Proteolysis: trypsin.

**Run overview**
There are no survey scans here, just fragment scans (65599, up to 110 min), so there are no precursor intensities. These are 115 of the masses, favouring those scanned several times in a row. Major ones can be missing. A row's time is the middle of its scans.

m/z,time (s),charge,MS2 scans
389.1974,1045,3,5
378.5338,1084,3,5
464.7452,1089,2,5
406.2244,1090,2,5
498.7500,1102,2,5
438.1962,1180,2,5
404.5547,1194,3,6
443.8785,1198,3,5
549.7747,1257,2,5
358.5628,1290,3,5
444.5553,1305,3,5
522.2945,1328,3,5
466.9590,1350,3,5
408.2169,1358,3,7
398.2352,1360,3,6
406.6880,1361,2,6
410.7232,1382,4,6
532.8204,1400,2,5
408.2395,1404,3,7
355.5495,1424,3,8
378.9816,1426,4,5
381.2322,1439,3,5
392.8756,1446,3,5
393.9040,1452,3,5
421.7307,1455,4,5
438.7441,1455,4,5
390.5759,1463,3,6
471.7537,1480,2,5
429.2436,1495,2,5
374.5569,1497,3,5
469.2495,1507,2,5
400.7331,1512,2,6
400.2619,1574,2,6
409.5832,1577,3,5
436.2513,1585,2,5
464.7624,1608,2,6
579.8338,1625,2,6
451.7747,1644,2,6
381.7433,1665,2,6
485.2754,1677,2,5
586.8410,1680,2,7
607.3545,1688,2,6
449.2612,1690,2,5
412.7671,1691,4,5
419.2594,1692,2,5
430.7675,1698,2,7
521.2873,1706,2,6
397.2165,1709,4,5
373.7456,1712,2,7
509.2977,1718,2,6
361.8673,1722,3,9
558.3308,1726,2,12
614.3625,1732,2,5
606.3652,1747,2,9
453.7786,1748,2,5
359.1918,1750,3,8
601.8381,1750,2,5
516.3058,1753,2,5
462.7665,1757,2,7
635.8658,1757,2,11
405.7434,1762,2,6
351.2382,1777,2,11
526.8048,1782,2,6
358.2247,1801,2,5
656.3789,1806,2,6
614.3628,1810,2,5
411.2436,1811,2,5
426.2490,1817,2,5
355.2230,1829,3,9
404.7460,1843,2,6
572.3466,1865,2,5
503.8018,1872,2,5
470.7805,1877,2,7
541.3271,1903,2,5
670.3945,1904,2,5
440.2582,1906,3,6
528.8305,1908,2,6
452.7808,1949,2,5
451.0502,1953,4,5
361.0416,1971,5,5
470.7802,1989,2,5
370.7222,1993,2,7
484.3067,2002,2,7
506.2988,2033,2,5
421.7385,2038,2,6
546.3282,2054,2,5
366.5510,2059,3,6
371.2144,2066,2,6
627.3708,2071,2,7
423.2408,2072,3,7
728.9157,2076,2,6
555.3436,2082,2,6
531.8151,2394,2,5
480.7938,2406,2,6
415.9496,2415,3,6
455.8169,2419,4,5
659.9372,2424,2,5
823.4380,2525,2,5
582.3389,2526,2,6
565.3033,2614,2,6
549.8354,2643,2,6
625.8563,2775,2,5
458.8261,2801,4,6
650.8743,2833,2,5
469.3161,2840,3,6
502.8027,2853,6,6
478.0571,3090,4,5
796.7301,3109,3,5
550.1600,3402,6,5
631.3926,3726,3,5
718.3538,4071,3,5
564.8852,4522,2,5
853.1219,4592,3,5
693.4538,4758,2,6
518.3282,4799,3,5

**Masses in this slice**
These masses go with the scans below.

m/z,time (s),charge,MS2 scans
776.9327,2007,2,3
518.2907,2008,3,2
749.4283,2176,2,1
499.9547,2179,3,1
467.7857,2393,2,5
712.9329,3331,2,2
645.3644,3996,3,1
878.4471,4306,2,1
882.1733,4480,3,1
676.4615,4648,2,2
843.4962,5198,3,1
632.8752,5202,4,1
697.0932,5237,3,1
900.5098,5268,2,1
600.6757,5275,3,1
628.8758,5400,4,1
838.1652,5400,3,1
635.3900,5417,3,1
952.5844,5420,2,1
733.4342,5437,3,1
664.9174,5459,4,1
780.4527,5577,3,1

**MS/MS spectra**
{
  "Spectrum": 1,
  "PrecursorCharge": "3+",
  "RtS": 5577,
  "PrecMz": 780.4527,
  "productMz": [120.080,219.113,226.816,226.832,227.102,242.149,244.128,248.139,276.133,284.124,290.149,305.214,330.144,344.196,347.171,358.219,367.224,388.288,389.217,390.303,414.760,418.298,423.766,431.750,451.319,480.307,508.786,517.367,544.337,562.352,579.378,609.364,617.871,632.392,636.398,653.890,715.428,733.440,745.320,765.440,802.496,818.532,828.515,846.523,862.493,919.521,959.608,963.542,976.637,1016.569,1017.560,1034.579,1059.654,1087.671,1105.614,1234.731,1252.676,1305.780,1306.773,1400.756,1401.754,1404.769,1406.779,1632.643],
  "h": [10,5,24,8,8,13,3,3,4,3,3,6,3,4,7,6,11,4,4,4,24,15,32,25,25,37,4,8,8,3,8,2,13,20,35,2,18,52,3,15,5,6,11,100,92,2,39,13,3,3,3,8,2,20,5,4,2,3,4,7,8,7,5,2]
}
Candidate peptides:
- [TMTpro]-IVDTLLQFAATPEGQK[TMTpro] (secure, 99%)
Ion assignments: imm. F = 120.08; int(FA) = 219.11; int(PE) = 227.10; int(LQ) = 242.15; int(AAT) = 244.13; int(QF-CO) = 248.14; int(QF) = 276.13; int(PEG) = 284.12; int(FAA) = 290.15; cleaved tag = 305.21; int(QFA) = 347.17; int(LQF) = 389.22; a(1) = 390.30; b(1) = 418.30; y(5)++ = 431.75; y(1) = 451.32; y(7)-H2O++ = 508.79; b(2) = 517.37; y(2)-NH3 = 562.35; y(2) = 579.38; b(3) = 632.39; y(3) = 636.40; b(4)-H2O = 715.43; b(4) = 733.44; y(4) = 765.44; a(5) = 818.53; b(5)-H2O = 828.52; b(5) = 846.52; y(5) = 862.49; b(6) = 959.61; y(6) = 963.54; y(7)-H2O = 1016.57; y(7)-NH3 = 1017.56; y(7) = 1034.58; b(7) = 1087.67; y(8) = 1105.61; b(8) = 1234.73; y(9) = 1252.68; b(9) = 1305.78; b(9) 13C = 1306.77

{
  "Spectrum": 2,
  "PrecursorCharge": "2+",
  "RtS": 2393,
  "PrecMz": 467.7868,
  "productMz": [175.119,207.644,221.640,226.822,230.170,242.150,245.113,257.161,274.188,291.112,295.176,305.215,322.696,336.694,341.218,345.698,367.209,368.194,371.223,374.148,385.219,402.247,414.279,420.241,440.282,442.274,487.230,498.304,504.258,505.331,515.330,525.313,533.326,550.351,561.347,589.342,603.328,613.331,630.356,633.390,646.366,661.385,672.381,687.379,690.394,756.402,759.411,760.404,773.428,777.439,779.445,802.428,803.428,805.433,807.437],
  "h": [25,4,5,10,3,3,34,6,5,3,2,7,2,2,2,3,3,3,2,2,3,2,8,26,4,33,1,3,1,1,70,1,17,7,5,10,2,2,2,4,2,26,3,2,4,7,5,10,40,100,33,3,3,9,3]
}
Candidate peptides: not identified

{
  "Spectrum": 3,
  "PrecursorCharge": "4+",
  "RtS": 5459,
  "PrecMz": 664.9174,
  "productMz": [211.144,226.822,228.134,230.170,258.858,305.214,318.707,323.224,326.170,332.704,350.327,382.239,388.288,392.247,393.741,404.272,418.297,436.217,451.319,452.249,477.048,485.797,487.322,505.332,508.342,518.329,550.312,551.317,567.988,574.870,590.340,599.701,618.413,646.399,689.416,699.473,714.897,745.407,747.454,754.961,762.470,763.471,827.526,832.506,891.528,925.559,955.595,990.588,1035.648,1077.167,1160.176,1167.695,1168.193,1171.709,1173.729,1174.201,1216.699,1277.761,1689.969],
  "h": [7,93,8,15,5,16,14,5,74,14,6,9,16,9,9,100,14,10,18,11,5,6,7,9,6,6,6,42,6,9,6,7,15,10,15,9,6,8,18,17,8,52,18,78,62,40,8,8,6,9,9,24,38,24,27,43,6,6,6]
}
Candidate peptides:
- [TMTpro]-SILEISK[TMTpro]EILDLSK[TMTpro]R (probable, 95%)
Ion assignments: cleaved tag = 305.21; b(1) = 392.25; y(4)++ = 404.27; b(2)-H2O = 487.32; b(2) = 505.33; y(6)++ = 518.33; y(7)++ = 574.87; y(10)+++ = 599.70; b(3) = 618.41; b(4) = 747.45; b(8)++ = 754.96; int(EISK[TMTpro]) = 762.47; b(11)++ = 925.56; y(11)++ = 955.60; y(6) = 1035.65; y(8) = 1277.76

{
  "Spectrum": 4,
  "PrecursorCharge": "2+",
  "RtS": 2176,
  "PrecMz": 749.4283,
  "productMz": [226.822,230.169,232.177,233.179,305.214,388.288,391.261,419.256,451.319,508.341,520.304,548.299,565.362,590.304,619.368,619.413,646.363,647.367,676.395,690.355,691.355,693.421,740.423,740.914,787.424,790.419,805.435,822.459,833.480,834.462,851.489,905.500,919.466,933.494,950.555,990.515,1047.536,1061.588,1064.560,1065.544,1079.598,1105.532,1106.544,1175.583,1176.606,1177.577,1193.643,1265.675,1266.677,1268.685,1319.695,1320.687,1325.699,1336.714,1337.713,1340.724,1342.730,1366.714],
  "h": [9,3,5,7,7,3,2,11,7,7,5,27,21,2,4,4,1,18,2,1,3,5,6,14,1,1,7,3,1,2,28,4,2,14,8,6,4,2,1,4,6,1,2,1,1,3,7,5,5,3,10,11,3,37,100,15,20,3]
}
Candidate peptides:
- [TMTpro]-NEVTGQGGK[TMTpro] (secure, 99%)
Ion assignments: cleaved tag = 305.21; a(1) = 391.26; b(1) = 419.26; y(1) = 451.32; y(2) = 508.34; a(2) = 520.30; b(2) = 548.30; y(3) = 565.36; a(3) = 619.37; b(3) = 647.37; y(4)-NH3 = 676.40; y(4) = 693.42; prec-H2O++ = 740.42; prec-NH3++ = 740.91; b(5)-H2O = 787.42; b(5) = 805.44; y(6)-H2O = 833.48; y(6)-NH3 = 834.46; y(6) = 851.49; a(6) = 905.50; b(6) = 933.49; y(7) = 950.56; b(7) = 990.52; b(8) = 1047.54; y(8)-H2O = 1061.59; y(8) = 1079.60

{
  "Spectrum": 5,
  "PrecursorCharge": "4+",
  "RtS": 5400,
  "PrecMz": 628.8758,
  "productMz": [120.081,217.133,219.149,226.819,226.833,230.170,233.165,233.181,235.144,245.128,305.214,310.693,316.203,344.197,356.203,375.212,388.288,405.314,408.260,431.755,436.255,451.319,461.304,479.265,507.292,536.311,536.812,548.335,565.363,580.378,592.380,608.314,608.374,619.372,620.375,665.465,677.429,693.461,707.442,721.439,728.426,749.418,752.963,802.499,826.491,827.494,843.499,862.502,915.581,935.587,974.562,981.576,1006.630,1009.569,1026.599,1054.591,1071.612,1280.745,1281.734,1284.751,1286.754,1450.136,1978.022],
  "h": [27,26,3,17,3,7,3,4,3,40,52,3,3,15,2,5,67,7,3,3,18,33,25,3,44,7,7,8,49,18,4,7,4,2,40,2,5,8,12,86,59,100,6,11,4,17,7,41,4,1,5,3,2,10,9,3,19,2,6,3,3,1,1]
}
Candidate peptides:
- [TMTpro]-MALELFK[TMTpro]PFVYNK[TMTpro] (secure, 99%)
Ion assignments: imm. F = 120.08; int(PF-CO) = 217.13; int(PF) = 245.13; cleaved tag = 305.21; int(PFV) = 344.20; y(3)-NH3++ = 356.20; a(1) = 408.26; b(1) = 436.26; y(1) = 451.32; b(2) = 507.29; y(6)++ = 536.31; y(6)++ 13C = 536.81; y(2)-NH3 = 548.34; y(2) = 565.36; int(FK[TMTpro]) = 580.38; a(3) = 592.38; b(3) = 620.38; int(FK[TMTpro]P) = 677.43; int(LFK[TMTpro]) = 693.46; b(7)++ = 721.44; y(3) = 728.43; b(4) = 749.42; y(4) = 827.49; b(9)++ = 843.50; b(5) = 862.50; y(5) = 974.56; a(6) = 981.58; b(6) = 1009.57; y(6)-NH3 = 1054.59; y(6) = 1071.61

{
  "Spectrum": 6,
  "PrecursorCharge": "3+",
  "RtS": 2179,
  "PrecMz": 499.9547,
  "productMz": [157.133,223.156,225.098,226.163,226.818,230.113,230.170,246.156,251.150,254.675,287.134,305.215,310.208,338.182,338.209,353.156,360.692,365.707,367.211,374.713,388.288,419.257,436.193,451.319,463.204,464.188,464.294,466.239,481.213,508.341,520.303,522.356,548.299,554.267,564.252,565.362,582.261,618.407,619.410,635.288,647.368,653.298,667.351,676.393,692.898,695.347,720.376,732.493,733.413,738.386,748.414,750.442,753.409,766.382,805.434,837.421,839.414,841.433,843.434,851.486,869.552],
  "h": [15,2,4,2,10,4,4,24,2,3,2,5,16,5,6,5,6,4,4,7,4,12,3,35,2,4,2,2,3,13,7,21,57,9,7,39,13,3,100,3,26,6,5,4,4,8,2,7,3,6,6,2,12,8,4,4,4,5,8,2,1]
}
Same neutral mass as scan 4, in a different charge state and at about the same time. Recurring here: that scan's b(1), b(2), b(3), b(5), y(1), y(2), y(3) and y(6).
Candidate peptides:
- [TMTpro]-NEVTGQGGK[TMTpro] (secure, 99%)
Ion assignments: y(1)++ = 226.16; y(2)++ = 254.68; int(TGQ) = 287.13; cleaved tag = 305.22; y(5)-NH3++ = 367.21; b(1) = 419.26; y(1) = 451.32; y(2) = 508.34; a(2) = 520.30; b(2) = 548.30; y(3) = 565.36; b(3) = 647.37; y(4)-NH3 = 676.39; y(5)-NH3 = 733.41; b(4) = 748.41; y(5) = 750.44; b(5) = 805.43; y(6) = 851.49

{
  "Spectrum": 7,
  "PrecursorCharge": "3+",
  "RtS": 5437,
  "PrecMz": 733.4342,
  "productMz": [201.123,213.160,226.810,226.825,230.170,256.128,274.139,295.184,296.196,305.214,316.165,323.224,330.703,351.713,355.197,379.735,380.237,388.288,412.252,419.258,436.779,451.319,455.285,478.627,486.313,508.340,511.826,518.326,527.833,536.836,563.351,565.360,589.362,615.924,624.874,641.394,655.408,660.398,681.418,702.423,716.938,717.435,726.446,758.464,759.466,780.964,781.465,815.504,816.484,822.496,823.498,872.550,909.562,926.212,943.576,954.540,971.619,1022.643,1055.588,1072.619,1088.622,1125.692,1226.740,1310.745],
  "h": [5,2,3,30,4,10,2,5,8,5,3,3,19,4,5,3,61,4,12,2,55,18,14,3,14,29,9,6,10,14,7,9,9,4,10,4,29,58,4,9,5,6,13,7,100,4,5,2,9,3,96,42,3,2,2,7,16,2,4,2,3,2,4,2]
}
Candidate peptides:
- [TMTpro]-NVAAVIVTATMPAFGK[TMTpro] (secure, 99%)
Ion assignments: int(VT) = 201.12; int(VI) = 213.16; int(TAT-H2O) = 256.13; int(TAT) = 274.14; cleaved tag = 305.21; int(PAF) = 316.17; y(5)++ = 412.25; b(1) = 419.26; y(1) = 451.32; y(2) = 508.34; b(2) = 518.33; b(3) = 589.36; y(3) = 655.41; b(4) = 660.40; y(4) = 726.45; b(5) = 759.47; y(5) = 823.50; b(6) = 872.55; y(6) = 954.54; b(7) = 971.62; y(7) = 1055.59; b(9)-H2O = 1125.69; b(10)-H2O = 1226.74

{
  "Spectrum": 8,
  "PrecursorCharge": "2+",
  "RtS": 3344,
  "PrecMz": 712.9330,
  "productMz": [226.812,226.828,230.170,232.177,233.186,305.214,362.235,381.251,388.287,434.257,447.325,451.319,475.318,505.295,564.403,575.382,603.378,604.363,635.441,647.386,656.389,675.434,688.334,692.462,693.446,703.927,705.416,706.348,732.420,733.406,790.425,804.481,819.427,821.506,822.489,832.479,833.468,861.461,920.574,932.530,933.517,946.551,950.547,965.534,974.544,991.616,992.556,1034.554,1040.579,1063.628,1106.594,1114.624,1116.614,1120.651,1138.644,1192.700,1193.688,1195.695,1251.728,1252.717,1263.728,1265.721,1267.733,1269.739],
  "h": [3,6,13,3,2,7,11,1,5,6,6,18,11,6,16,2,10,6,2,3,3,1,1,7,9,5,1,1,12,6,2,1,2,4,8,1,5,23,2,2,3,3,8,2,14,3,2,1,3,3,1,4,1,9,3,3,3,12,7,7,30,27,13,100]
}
Candidate peptides:
- [TMTpro]-EAVEGAK[TMTpro]L (secure, 99%)
Ion assignments: cleaved tag = 305.21; b(1) = 434.26; b(2) = 505.30; y(2) = 564.40; b(3) = 604.36; y(3) = 635.44; b(7)++ = 647.39; y(4)-NH3 = 675.43; y(4) = 692.46; prec-H2O++ = 703.93; a(4) = 705.42; b(4) = 733.41; b(5) = 790.43; y(5)-NH3 = 804.48; y(5) = 821.51; a(6) = 833.47; b(6) = 861.46; y(6) = 920.57; y(7) = 991.62

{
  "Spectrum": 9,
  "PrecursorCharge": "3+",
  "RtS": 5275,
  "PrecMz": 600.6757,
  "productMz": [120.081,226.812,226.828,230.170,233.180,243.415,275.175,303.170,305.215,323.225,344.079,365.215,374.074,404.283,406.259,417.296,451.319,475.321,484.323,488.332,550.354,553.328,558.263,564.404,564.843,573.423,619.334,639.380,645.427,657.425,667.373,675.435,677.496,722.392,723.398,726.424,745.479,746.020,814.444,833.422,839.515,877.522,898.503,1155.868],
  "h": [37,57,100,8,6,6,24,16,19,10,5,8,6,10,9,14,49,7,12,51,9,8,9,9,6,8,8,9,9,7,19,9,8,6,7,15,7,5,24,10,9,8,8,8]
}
Candidate peptides:
- [TMTpro]-TFNFFINQPLVR (uncertain, 50%)
- [TMTpro]-TFNFFLNQPLVR (uncertain, 50%)
I/L variants: identical fragment masses.
Ion assignments for the leading candidate: imm. F = 120.08; cleaved tag = 305.22; b(1) = 406.26; y(4) = 484.32; b(2) = 553.33; a(3) = 639.38; b(3) = 667.37; y(6) = 726.42; b(4) = 814.44; y(7) = 839.52

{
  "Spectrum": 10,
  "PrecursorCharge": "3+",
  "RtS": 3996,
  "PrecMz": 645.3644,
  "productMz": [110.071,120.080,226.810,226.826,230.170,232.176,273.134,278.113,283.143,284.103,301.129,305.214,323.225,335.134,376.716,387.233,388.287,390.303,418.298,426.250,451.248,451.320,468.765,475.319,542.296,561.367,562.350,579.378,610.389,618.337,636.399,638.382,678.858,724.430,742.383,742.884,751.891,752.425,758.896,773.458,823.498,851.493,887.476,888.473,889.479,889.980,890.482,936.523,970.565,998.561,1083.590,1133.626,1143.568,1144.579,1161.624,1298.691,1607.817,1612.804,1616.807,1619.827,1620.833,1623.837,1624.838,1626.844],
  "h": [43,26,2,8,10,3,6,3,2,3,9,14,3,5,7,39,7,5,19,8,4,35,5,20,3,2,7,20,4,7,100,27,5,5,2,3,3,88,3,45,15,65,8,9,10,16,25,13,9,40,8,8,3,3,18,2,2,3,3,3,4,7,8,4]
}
Candidate peptides:
- [TMTpro]-LGYNVFYHGQK[TMTpro] (secure, 99%)
Ion assignments: imm. H = 110.07; imm. F = 120.08; int(YH-CO) = 273.13; int(YN) = 278.11; int(YH) = 301.13; cleaved tag = 305.21; int(GYN) = 335.13; y(4)++ = 387.23; a(1) = 390.30; b(1) = 418.30; y(1) = 451.32; y(5)++ = 468.77; b(2) = 475.32; y(6)++ = 542.30; y(2)-H2O = 561.37; y(2)-NH3 = 562.35; y(2) = 579.38; a(3) = 610.39; y(3) = 636.40; b(3) = 638.38; a(4) = 724.43; b(10)++ = 742.38; b(10)++ 13C = 742.88; b(4) = 752.43; y(10)++ = 758.90; y(4) = 773.46; a(5) = 823.50; b(5) = 851.49; y(5) = 936.52; a(6) = 970.57; b(6) = 998.56; y(6) = 1083.59; a(7) = 1133.63; b(7) = 1161.62; b(8) = 1298.69

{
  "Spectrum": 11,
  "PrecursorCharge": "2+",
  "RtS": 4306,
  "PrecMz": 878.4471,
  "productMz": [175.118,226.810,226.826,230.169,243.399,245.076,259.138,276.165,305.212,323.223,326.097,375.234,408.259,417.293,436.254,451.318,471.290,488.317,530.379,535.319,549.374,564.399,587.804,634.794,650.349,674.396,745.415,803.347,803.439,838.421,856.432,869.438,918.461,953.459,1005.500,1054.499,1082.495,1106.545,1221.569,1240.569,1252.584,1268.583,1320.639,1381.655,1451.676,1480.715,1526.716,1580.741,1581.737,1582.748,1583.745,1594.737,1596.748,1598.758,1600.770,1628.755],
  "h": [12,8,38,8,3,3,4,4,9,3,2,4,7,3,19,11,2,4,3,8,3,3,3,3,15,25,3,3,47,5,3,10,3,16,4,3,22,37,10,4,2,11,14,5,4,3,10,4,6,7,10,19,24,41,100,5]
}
Candidate peptides:
- [TMTpro]-MVDTSDEWIVTR (secure, 99%)
Ion assignments: y(1) = 175.12; int(DE) = 245.08; y(2)-NH3 = 259.14; y(2) = 276.17; cleaved tag = 305.21; y(3) = 375.23; a(1) = 408.26; b(1) = 436.25; y(4)-NH3 = 471.29; y(4) = 488.32; b(2) = 535.32; b(3) = 650.35; y(5) = 674.40; y(6) = 803.44; b(5) = 838.42; prec-H2O++ = 869.44; y(7) = 918.46; b(6) = 953.46; y(8) = 1005.50; a(7) = 1054.50; b(7) = 1082.50; y(9) = 1106.55; y(10) = 1221.57; b(8) = 1268.58; y(11) = 1320.64; b(9) = 1381.66; b(10) = 1480.72

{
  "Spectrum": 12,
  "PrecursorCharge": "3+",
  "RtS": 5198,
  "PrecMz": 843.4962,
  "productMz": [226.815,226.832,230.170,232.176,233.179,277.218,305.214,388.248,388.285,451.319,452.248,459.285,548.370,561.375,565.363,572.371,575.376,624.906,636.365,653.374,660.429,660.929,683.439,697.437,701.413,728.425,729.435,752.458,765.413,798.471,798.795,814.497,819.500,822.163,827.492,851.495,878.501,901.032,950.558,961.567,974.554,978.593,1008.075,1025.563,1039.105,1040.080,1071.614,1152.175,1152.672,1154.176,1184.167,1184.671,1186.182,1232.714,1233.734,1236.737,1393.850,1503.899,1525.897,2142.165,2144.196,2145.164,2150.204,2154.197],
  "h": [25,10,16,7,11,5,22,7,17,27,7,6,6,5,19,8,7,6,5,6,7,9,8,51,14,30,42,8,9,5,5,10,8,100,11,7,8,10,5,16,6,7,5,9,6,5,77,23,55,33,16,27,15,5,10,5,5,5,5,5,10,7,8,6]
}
Against scan 5, the neutral mass is about 15.99 Da heavier. The peaks in common include that scan's y(1), y(2), y(3), y(4), y(5) and y(6). Shifted by that mass: scan 5's b(1) to 452.25, b(3) to 636.37, b(4) to 765.41, b(5) to 878.50, b(6) to 1025.56.
Candidate peptides:
- [TMTpro]-M[Oxidation]ALELFK[TMTpro]PFVYNK[TMTpro] (secure, 99%)
Ion assignments: cleaved tag = 305.21; y(1) = 451.32; b(1) = 452.25; b(2)-CH4SO = 459.29; y(2) = 565.36; b(3)-CH4SO = 572.37; b(3) = 636.37; b(4)-CH4SO = 701.41; y(3) = 728.43; b(7)++ = 729.44; y(7)++ = 752.46; b(4) = 765.41; b(5)-CH4SO = 814.50; prec-CH4SO+++ = 822.16; y(4) = 827.49; b(9)++ = 851.50; b(5) = 878.50; b(10)++ = 901.03; b(6)-CH4SO = 961.57; y(5) = 974.55; b(6) = 1025.56; y(12)++ = 1039.11; y(6) = 1071.61; y(7) = 1503.90

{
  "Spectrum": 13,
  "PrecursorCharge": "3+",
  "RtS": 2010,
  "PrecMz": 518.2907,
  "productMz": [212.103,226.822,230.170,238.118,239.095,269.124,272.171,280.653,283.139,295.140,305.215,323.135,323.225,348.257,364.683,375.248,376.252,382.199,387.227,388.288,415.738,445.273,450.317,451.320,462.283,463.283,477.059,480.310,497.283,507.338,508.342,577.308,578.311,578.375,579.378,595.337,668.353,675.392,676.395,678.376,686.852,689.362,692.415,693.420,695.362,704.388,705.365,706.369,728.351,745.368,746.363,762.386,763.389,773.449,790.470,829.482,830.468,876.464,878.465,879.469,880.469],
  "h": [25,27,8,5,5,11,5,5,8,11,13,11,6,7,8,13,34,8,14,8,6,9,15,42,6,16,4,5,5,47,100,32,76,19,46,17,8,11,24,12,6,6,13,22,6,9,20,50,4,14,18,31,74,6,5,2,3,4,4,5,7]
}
Candidate peptides:
- [TMTpro]-ASDQGPNAGK[TMTpro] (secure, 99%)
Ion assignments: int(PN) = 212.10; int(GPN) = 269.12; int(QGP) = 283.14; cleaved tag = 305.22; a(1) = 348.26; b(1) = 376.25; y(5)-NH3++ = 387.23; y(6)-NH3++ = 415.74; b(2)-H2O = 445.27; y(1) = 451.32; b(2) = 463.28; y(2) = 508.34; b(3) = 578.31; y(3) = 579.38; y(4)-NH3 = 676.40; a(4) = 678.38; y(4) = 693.42; b(4) = 706.37; b(5)-NH3 = 746.36; b(5) = 763.39; y(5)-NH3 = 773.45; y(5) = 790.47; y(6)-NH3 = 830.47

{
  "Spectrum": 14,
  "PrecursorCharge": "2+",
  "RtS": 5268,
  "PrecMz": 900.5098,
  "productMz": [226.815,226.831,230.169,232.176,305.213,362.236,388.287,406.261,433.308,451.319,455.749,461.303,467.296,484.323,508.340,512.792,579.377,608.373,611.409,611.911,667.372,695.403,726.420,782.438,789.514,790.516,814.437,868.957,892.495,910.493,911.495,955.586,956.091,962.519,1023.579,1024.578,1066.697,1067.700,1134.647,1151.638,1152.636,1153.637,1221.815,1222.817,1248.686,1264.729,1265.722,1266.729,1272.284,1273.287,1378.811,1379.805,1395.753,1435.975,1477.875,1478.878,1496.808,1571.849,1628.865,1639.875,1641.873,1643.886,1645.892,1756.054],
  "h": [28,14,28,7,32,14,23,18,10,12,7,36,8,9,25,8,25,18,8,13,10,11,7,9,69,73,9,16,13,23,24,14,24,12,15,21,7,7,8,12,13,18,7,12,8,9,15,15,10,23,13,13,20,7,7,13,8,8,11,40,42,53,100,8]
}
Candidate peptides:
- [TMTpro]-TFNFFINQPLVR (uncertain, 45%)
- [TMTpro]-TFNFFLNQPLVR (uncertain, 45%)
I/L variants: identical fragment masses.
Ion assignments for the leading candidate: cleaved tag = 305.21; b(1) = 406.26; y(4)-NH3 = 467.30; y(4) = 484.32; b(3) = 667.37; y(6) = 726.42; b(4) = 814.44

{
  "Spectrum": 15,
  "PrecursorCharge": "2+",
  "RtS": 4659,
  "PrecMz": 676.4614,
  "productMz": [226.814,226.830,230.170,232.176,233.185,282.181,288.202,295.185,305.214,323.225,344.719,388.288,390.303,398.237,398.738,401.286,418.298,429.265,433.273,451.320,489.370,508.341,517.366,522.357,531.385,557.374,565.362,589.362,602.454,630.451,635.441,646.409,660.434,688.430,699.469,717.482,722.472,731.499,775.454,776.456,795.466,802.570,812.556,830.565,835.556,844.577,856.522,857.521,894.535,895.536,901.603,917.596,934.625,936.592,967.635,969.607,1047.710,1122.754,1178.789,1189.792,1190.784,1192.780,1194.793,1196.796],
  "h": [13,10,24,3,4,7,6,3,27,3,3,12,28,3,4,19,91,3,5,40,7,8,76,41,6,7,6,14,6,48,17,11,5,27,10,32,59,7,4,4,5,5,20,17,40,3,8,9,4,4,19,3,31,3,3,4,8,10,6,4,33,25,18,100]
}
Candidate peptides:
- [TMTpro]-LVISIAK[TMTpro] (secure, 98%)
Ion assignments: cleaved tag = 305.21; a(1) = 390.30; b(1) = 418.30; y(1) = 451.32; a(2) = 489.37; b(2) = 517.37; y(2) = 522.36; a(3) = 602.45; b(3) = 630.45; y(3) = 635.44; b(4)-H2O = 699.47; b(4) = 717.48; y(4) = 722.47; a(5) = 802.57; b(5)-H2O = 812.56; b(5) = 830.57; y(5) = 835.56; b(6) = 901.60; y(6)-NH3 = 917.60; y(6) = 934.63

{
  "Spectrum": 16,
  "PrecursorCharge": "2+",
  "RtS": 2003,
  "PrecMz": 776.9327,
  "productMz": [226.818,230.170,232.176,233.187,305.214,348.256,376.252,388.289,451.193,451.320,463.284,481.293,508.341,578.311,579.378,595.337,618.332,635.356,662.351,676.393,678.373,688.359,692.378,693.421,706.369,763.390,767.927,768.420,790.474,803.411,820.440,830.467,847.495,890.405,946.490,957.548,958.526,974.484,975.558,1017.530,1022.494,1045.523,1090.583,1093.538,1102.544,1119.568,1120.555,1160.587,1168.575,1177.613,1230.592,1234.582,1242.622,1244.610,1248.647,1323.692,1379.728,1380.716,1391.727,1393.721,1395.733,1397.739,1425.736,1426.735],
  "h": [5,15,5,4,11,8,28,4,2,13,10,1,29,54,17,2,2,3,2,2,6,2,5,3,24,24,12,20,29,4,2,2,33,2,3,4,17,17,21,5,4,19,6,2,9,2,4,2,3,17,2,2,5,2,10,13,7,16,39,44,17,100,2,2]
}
The same neutral mass as scan 13, in a different charge state and at about the same time. The peaks in common include that scan's b(3), b(4), b(5), y(1), y(2), y(3), y(4) and y(5).
Candidate peptides:
- [TMTpro]-ASDQGPNAGK[TMTpro] (secure, 99%)
Ion assignments: cleaved tag = 305.21; a(1) = 348.26; b(1) = 376.25; y(1) = 451.32; b(2) = 463.28; y(2) = 508.34; b(3) = 578.31; y(3) = 579.38; y(4)-NH3 = 676.39; a(4) = 678.37; b(4)-H2O = 688.36; y(4) = 693.42; b(4) = 706.37; b(5) = 763.39; prec-H2O++ = 767.93; prec-NH3++ = 768.42; y(5) = 790.47; y(6)-NH3 = 830.47; y(6) = 847.50; a(7) = 946.49; y(7)-NH3 = 958.53; b(7) = 974.48; y(7) = 975.56; a(8) = 1017.53; b(8) = 1045.52; y(8) = 1090.58; b(9) = 1102.54; y(9)-NH3 = 1160.59; y(9) = 1177.61

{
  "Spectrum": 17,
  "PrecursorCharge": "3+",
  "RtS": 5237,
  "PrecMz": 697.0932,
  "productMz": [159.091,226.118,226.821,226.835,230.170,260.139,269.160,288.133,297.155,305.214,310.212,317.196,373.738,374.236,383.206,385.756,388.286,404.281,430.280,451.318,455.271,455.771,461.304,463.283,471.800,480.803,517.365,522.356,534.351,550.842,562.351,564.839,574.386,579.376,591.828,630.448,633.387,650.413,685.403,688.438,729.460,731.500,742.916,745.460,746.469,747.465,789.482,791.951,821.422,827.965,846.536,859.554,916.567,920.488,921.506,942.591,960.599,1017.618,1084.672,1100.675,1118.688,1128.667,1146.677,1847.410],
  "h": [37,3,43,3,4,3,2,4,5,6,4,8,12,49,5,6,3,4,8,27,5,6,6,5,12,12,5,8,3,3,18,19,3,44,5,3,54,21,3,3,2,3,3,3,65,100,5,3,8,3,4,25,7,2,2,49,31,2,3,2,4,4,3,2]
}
Candidate peptides:
- [TMTpro]-TGVALLTWPVPAGAK[TMTpro] (secure, 99%)
Ion assignments: imm. W = 159.09; int(PAG) = 226.12; int(TW-CO) = 260.14; int(TW) = 288.13; int(PAGA) = 297.16; cleaved tag = 305.21; y(4)-NH3++ = 317.20; y(5)++ = 374.24; int(WPV) = 383.21; y(1) = 451.32; b(2) = 463.28; y(2) = 522.36; a(3) = 534.35; b(3) = 562.35; y(3) = 579.38; b(4) = 633.39; y(4) = 650.41; b(5) = 746.47; y(5) = 747.47; y(6) = 846.54; b(6) = 859.55; b(7)-H2O = 942.59; b(7) = 960.60; a(8) = 1118.69; b(8)-H2O = 1128.67; b(8) = 1146.68

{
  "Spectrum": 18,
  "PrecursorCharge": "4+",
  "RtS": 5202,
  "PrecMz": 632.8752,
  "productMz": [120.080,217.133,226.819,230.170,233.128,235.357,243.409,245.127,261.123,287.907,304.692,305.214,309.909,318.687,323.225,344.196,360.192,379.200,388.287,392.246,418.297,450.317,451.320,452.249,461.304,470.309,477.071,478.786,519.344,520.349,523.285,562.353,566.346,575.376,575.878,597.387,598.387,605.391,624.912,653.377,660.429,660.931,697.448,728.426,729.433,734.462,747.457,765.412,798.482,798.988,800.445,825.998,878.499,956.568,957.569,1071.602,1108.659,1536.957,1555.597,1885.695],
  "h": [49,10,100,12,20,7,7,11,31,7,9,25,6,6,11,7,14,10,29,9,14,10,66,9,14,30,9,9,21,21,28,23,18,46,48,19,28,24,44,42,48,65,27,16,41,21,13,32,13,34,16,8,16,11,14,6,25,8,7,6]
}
Same neutral mass as scan 12, at another charge and at about the same time. Recurring here: scan 12's b(1), b(4), b(5), b(7)++, y(1), y(3) and y(6).
Candidate peptides:
- [TMTpro]-M[Oxidation]ALELFK[TMTpro]PFVYNK[TMTpro] (secure, 99%)
Ion assignments: imm. F = 120.08; cleaved tag = 305.21; int(PFV) = 344.20; y(1) = 451.32; b(1) = 452.25; b(2) = 523.29; y(3) = 728.43; b(7)++ = 729.43; b(4) = 765.41; y(8)++ = 826.00; b(5) = 878.50; y(6) = 1071.60

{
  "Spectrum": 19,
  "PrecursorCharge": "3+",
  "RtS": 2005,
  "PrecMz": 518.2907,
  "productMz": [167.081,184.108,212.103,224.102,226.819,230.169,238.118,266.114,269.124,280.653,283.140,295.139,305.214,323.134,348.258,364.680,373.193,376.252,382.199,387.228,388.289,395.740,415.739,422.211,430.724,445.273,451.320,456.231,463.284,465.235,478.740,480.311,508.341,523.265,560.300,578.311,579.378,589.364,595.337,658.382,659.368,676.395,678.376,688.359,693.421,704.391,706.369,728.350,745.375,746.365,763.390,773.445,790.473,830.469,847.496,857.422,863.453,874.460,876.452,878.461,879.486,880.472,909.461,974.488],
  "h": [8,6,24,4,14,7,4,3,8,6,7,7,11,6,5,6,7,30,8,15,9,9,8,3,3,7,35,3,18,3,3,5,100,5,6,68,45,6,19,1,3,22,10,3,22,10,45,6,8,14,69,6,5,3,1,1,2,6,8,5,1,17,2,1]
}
The same precursor as scan 13 and at about the same time. Shared peaks include that scan's b(3), b(4), b(5), y(1), y(2), y(3), y(4) and y(5).
Candidate peptides:
- [TMTpro]-ASDQGPNAGK[TMTpro] (secure, 99%)
Ion assignments: int(PN-CO) = 184.11; int(PN) = 212.10; int(GPN) = 269.12; int(QGP) = 283.14; cleaved tag = 305.21; a(1) = 348.26; b(1) = 376.25; y(5)-NH3++ = 387.23; y(5)++ = 395.74; y(6)-NH3++ = 415.74; b(2)-H2O = 445.27; y(1) = 451.32; b(2) = 463.28; y(2) = 508.34; b(3)-H2O = 560.30; b(3) = 578.31; y(3) = 579.38; y(4)-NH3 = 676.40; a(4) = 678.38; b(4)-H2O = 688.36; y(4) = 693.42; b(4) = 706.37; b(5)-H2O = 745.38; b(5)-NH3 = 746.37; b(5) = 763.39; y(5)-NH3 = 773.45; y(5) = 790.47; y(6)-NH3 = 830.47; y(6) = 847.50; b(7) = 974.49

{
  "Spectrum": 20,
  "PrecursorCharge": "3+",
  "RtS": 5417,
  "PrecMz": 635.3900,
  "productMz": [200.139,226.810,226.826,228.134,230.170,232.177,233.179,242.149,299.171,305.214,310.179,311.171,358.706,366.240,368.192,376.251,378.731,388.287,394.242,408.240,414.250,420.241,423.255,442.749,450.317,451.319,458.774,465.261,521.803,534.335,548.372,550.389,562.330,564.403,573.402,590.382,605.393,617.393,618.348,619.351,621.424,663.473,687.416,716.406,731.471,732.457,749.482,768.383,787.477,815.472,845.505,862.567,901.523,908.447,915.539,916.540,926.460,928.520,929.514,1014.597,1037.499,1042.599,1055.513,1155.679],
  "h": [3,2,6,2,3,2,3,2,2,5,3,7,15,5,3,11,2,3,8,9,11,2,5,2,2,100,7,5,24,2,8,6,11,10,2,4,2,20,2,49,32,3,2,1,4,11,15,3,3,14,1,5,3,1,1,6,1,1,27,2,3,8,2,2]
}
Candidate peptides:
- [TMTpro]-AWGPVNLLQGLK[TMTpro] (secure, 99%)
Ion assignments: int(NL-CO) = 200.14; int(NL) = 228.13; int(LQ) = 242.15; int(LQG) = 299.17; cleaved tag = 305.21; int(PVN) = 311.17; int(GPVN) = 368.19; b(1) = 376.25; y(1) = 451.32; a(2) = 534.34; b(2) = 562.33; y(2) = 564.40; b(3) = 619.35; y(3) = 621.42; b(4) = 716.41; y(4)-H2O = 731.47; y(4)-NH3 = 732.46; y(4) = 749.48; a(5) = 787.48; b(5) = 815.47; y(5) = 862.57; a(6) = 901.52; b(6) = 929.51; a(7) = 1014.60; b(7) = 1042.60; b(8) = 1155.68

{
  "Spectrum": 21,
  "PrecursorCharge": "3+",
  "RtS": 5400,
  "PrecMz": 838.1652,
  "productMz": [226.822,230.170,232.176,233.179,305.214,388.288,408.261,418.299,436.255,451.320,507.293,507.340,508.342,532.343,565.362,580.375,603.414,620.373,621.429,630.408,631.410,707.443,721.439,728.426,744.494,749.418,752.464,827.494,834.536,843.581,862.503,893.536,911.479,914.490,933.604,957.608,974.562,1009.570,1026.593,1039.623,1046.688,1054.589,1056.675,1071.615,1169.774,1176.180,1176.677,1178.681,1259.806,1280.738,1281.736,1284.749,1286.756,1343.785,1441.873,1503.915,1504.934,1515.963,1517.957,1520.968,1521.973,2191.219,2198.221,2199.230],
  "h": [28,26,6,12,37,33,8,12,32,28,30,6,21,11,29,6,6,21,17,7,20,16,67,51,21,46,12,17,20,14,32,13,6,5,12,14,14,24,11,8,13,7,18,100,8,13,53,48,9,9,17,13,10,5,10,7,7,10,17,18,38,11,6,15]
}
The same neutral mass as scan 5, at another charge and at about the same time. Recurring here: that scan's b(6), b(7)++, y(1), y(2), y(3), y(4), y(5) and y(6).
Candidate peptides:
- [TMTpro]-MALELFK[TMTpro]PFVYNK[TMTpro] (secure, 99%)
Ion assignments: cleaved tag = 305.21; a(1) = 408.26; b(1) = 436.26; y(1) = 451.32; b(2) = 507.29; y(2) = 565.36; int(FK[TMTpro]) = 580.38; b(3) = 620.37; b(7)++ = 721.44; y(3) = 728.43; b(4) = 749.42; y(7)++ = 752.46; y(4) = 827.49; b(5) = 862.50; y(5) = 974.56; b(6) = 1009.57; y(6)-NH3 = 1054.59; y(6) = 1071.62; b(7) = 1441.87; y(7) = 1503.92
Looks chimeric with: [TMTpro]-LNVLVNVLGK[TMTpro], 2+, precursor 839.05. Ions: y(2) = 508.34; b(2) = 532.34; y(3) = 621.43; b(3) = 631.41; b(4) = 744.49; y(5) = 834.54; y(6) = 933.60; b(6) = 957.61; y(7) = 1046.69; b(7) = 1056.68; y(9) = 1259.81

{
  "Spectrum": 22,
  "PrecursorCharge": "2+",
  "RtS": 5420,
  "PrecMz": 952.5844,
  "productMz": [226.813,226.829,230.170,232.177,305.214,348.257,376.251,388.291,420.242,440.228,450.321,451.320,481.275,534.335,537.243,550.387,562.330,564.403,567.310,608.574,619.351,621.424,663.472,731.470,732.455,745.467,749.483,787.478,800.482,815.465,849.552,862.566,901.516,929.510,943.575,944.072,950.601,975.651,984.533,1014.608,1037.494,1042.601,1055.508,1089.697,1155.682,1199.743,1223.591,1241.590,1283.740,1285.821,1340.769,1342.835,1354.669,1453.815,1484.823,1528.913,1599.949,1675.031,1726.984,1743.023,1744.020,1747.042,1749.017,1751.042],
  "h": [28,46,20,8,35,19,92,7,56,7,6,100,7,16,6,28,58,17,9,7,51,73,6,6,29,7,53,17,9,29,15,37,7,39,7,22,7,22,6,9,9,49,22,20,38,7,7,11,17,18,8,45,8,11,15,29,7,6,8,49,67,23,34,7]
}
Same neutral mass as scan 20, in a different charge state and at about the same time. The peaks in common include scan 20's b(6), b(7), b(8), y(1), y(2), y(3), y(4) and y(5).
Candidate peptides:
- [TMTpro]-AWGPVNLLQGLK[TMTpro] (secure, 99%)
Ion assignments: cleaved tag = 305.21; a(1) = 348.26; b(1) = 376.25; int(WGPV) = 440.23; y(1) = 451.32; a(2) = 534.34; b(2) = 562.33; y(2) = 564.40; b(3) = 619.35; y(3) = 621.42; y(4)-H2O = 731.47; y(4)-NH3 = 732.46; y(4) = 749.48; a(5) = 787.48; b(5) = 815.47; y(5) = 862.57; a(6) = 901.52; b(6) = 929.51; prec-H2O++ = 943.58; prec-NH3++ = 944.07; y(6) = 975.65; a(7) = 1014.61; b(7) = 1042.60; y(7) = 1089.70; b(8) = 1155.68; b(9) = 1283.74; y(9) = 1285.82; b(10) = 1340.77; y(10) = 1342.84; y(11) = 1528.91

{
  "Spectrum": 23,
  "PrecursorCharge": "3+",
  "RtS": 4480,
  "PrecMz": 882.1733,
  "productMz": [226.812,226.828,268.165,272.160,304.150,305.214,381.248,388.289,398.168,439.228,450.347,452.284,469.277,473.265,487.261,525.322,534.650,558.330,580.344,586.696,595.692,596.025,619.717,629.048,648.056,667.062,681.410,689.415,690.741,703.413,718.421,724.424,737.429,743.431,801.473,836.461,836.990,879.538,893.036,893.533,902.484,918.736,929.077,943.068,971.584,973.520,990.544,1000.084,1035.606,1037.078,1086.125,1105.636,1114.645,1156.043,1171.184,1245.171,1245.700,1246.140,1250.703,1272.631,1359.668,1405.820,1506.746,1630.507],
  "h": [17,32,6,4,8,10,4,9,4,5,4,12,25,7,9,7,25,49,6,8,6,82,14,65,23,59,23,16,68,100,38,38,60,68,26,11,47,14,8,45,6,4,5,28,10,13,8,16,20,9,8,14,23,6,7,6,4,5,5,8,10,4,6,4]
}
Candidate peptides:
- [TMTpro]-FQQAGHK[TMTpro]PVALVGGATGLIGD (secure, 99%)
Ion assignments: int(PVA) = 268.17; int(TGL) = 272.16; y(3) = 304.15; cleaved tag = 305.21; int(PVAL) = 381.25; b(1) = 452.28; b(6)++ = 487.26; b(2) = 580.34; b(7)++ = 703.41; b(8)-NH3++ = 743.43; b(9)++ = 801.47; b(5) = 836.46; b(10)++ = 836.99; b(11)++ = 893.53; b(12)++ = 943.07; b(13)++ = 971.58; b(6) = 973.52; b(14)++ = 1000.08; b(15)++ = 1035.61; b(16)++ = 1086.13; b(17)-H2O++ = 1105.64; b(17)++ = 1114.65; b(18)++ = 1171.18; b(7) = 1405.82

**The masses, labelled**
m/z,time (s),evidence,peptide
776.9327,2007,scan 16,[TMTpro]-ASDQGPNAGK[TMTpro]
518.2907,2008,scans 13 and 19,[TMTpro]-ASDQGPNAGK[TMTpro]
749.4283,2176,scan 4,[TMTpro]-NEVTGQGGK[TMTpro]
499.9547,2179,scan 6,[TMTpro]-NEVTGQGGK[TMTpro]
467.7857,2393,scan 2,not assigned
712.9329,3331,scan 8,[TMTpro]-EAVEGAK[TMTpro]L
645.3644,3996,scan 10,[TMTpro]-LGYNVFYHGQK[TMTpro]
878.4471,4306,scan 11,[TMTpro]-MVDTSDEWIVTR
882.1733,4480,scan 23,[TMTpro]-FQQAGHK[TMTpro]PVALVGGATGLIGD
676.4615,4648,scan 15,[TMTpro]-LVISIAK[TMTpro]
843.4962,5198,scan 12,[TMTpro]-M[Oxidation]ALELFK[TMTpro]PFVYNK[TMTpro]
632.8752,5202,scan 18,[TMTpro]-M[Oxidation]ALELFK[TMTpro]PFVYNK[TMTpro]
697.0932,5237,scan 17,[TMTpro]-TGVALLTWPVPAGAK[TMTpro]
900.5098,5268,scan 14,[TMTpro]-TFNFFINQPLVR (I or L uncertain)
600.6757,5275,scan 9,[TMTpro]-TFNFFINQPLVR (I or L uncertain)
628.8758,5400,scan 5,[TMTpro]-MALELFK[TMTpro]PFVYNK[TMTpro]
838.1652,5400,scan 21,[TMTpro]-MALELFK[TMTpro]PFVYNK[TMTpro]
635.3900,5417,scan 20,[TMTpro]-AWGPVNLLQGLK[TMTpro]
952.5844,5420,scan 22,[TMTpro]-AWGPVNLLQGLK[TMTpro]
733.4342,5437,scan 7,[TMTpro]-NVAAVIVTATMPAFGK[TMTpro]
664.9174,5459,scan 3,[TMTpro]-SILEISK[TMTpro]EILDLSK[TMTpro]R
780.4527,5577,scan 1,[TMTpro]-IVDTLLQFAATPEGQK[TMTpro]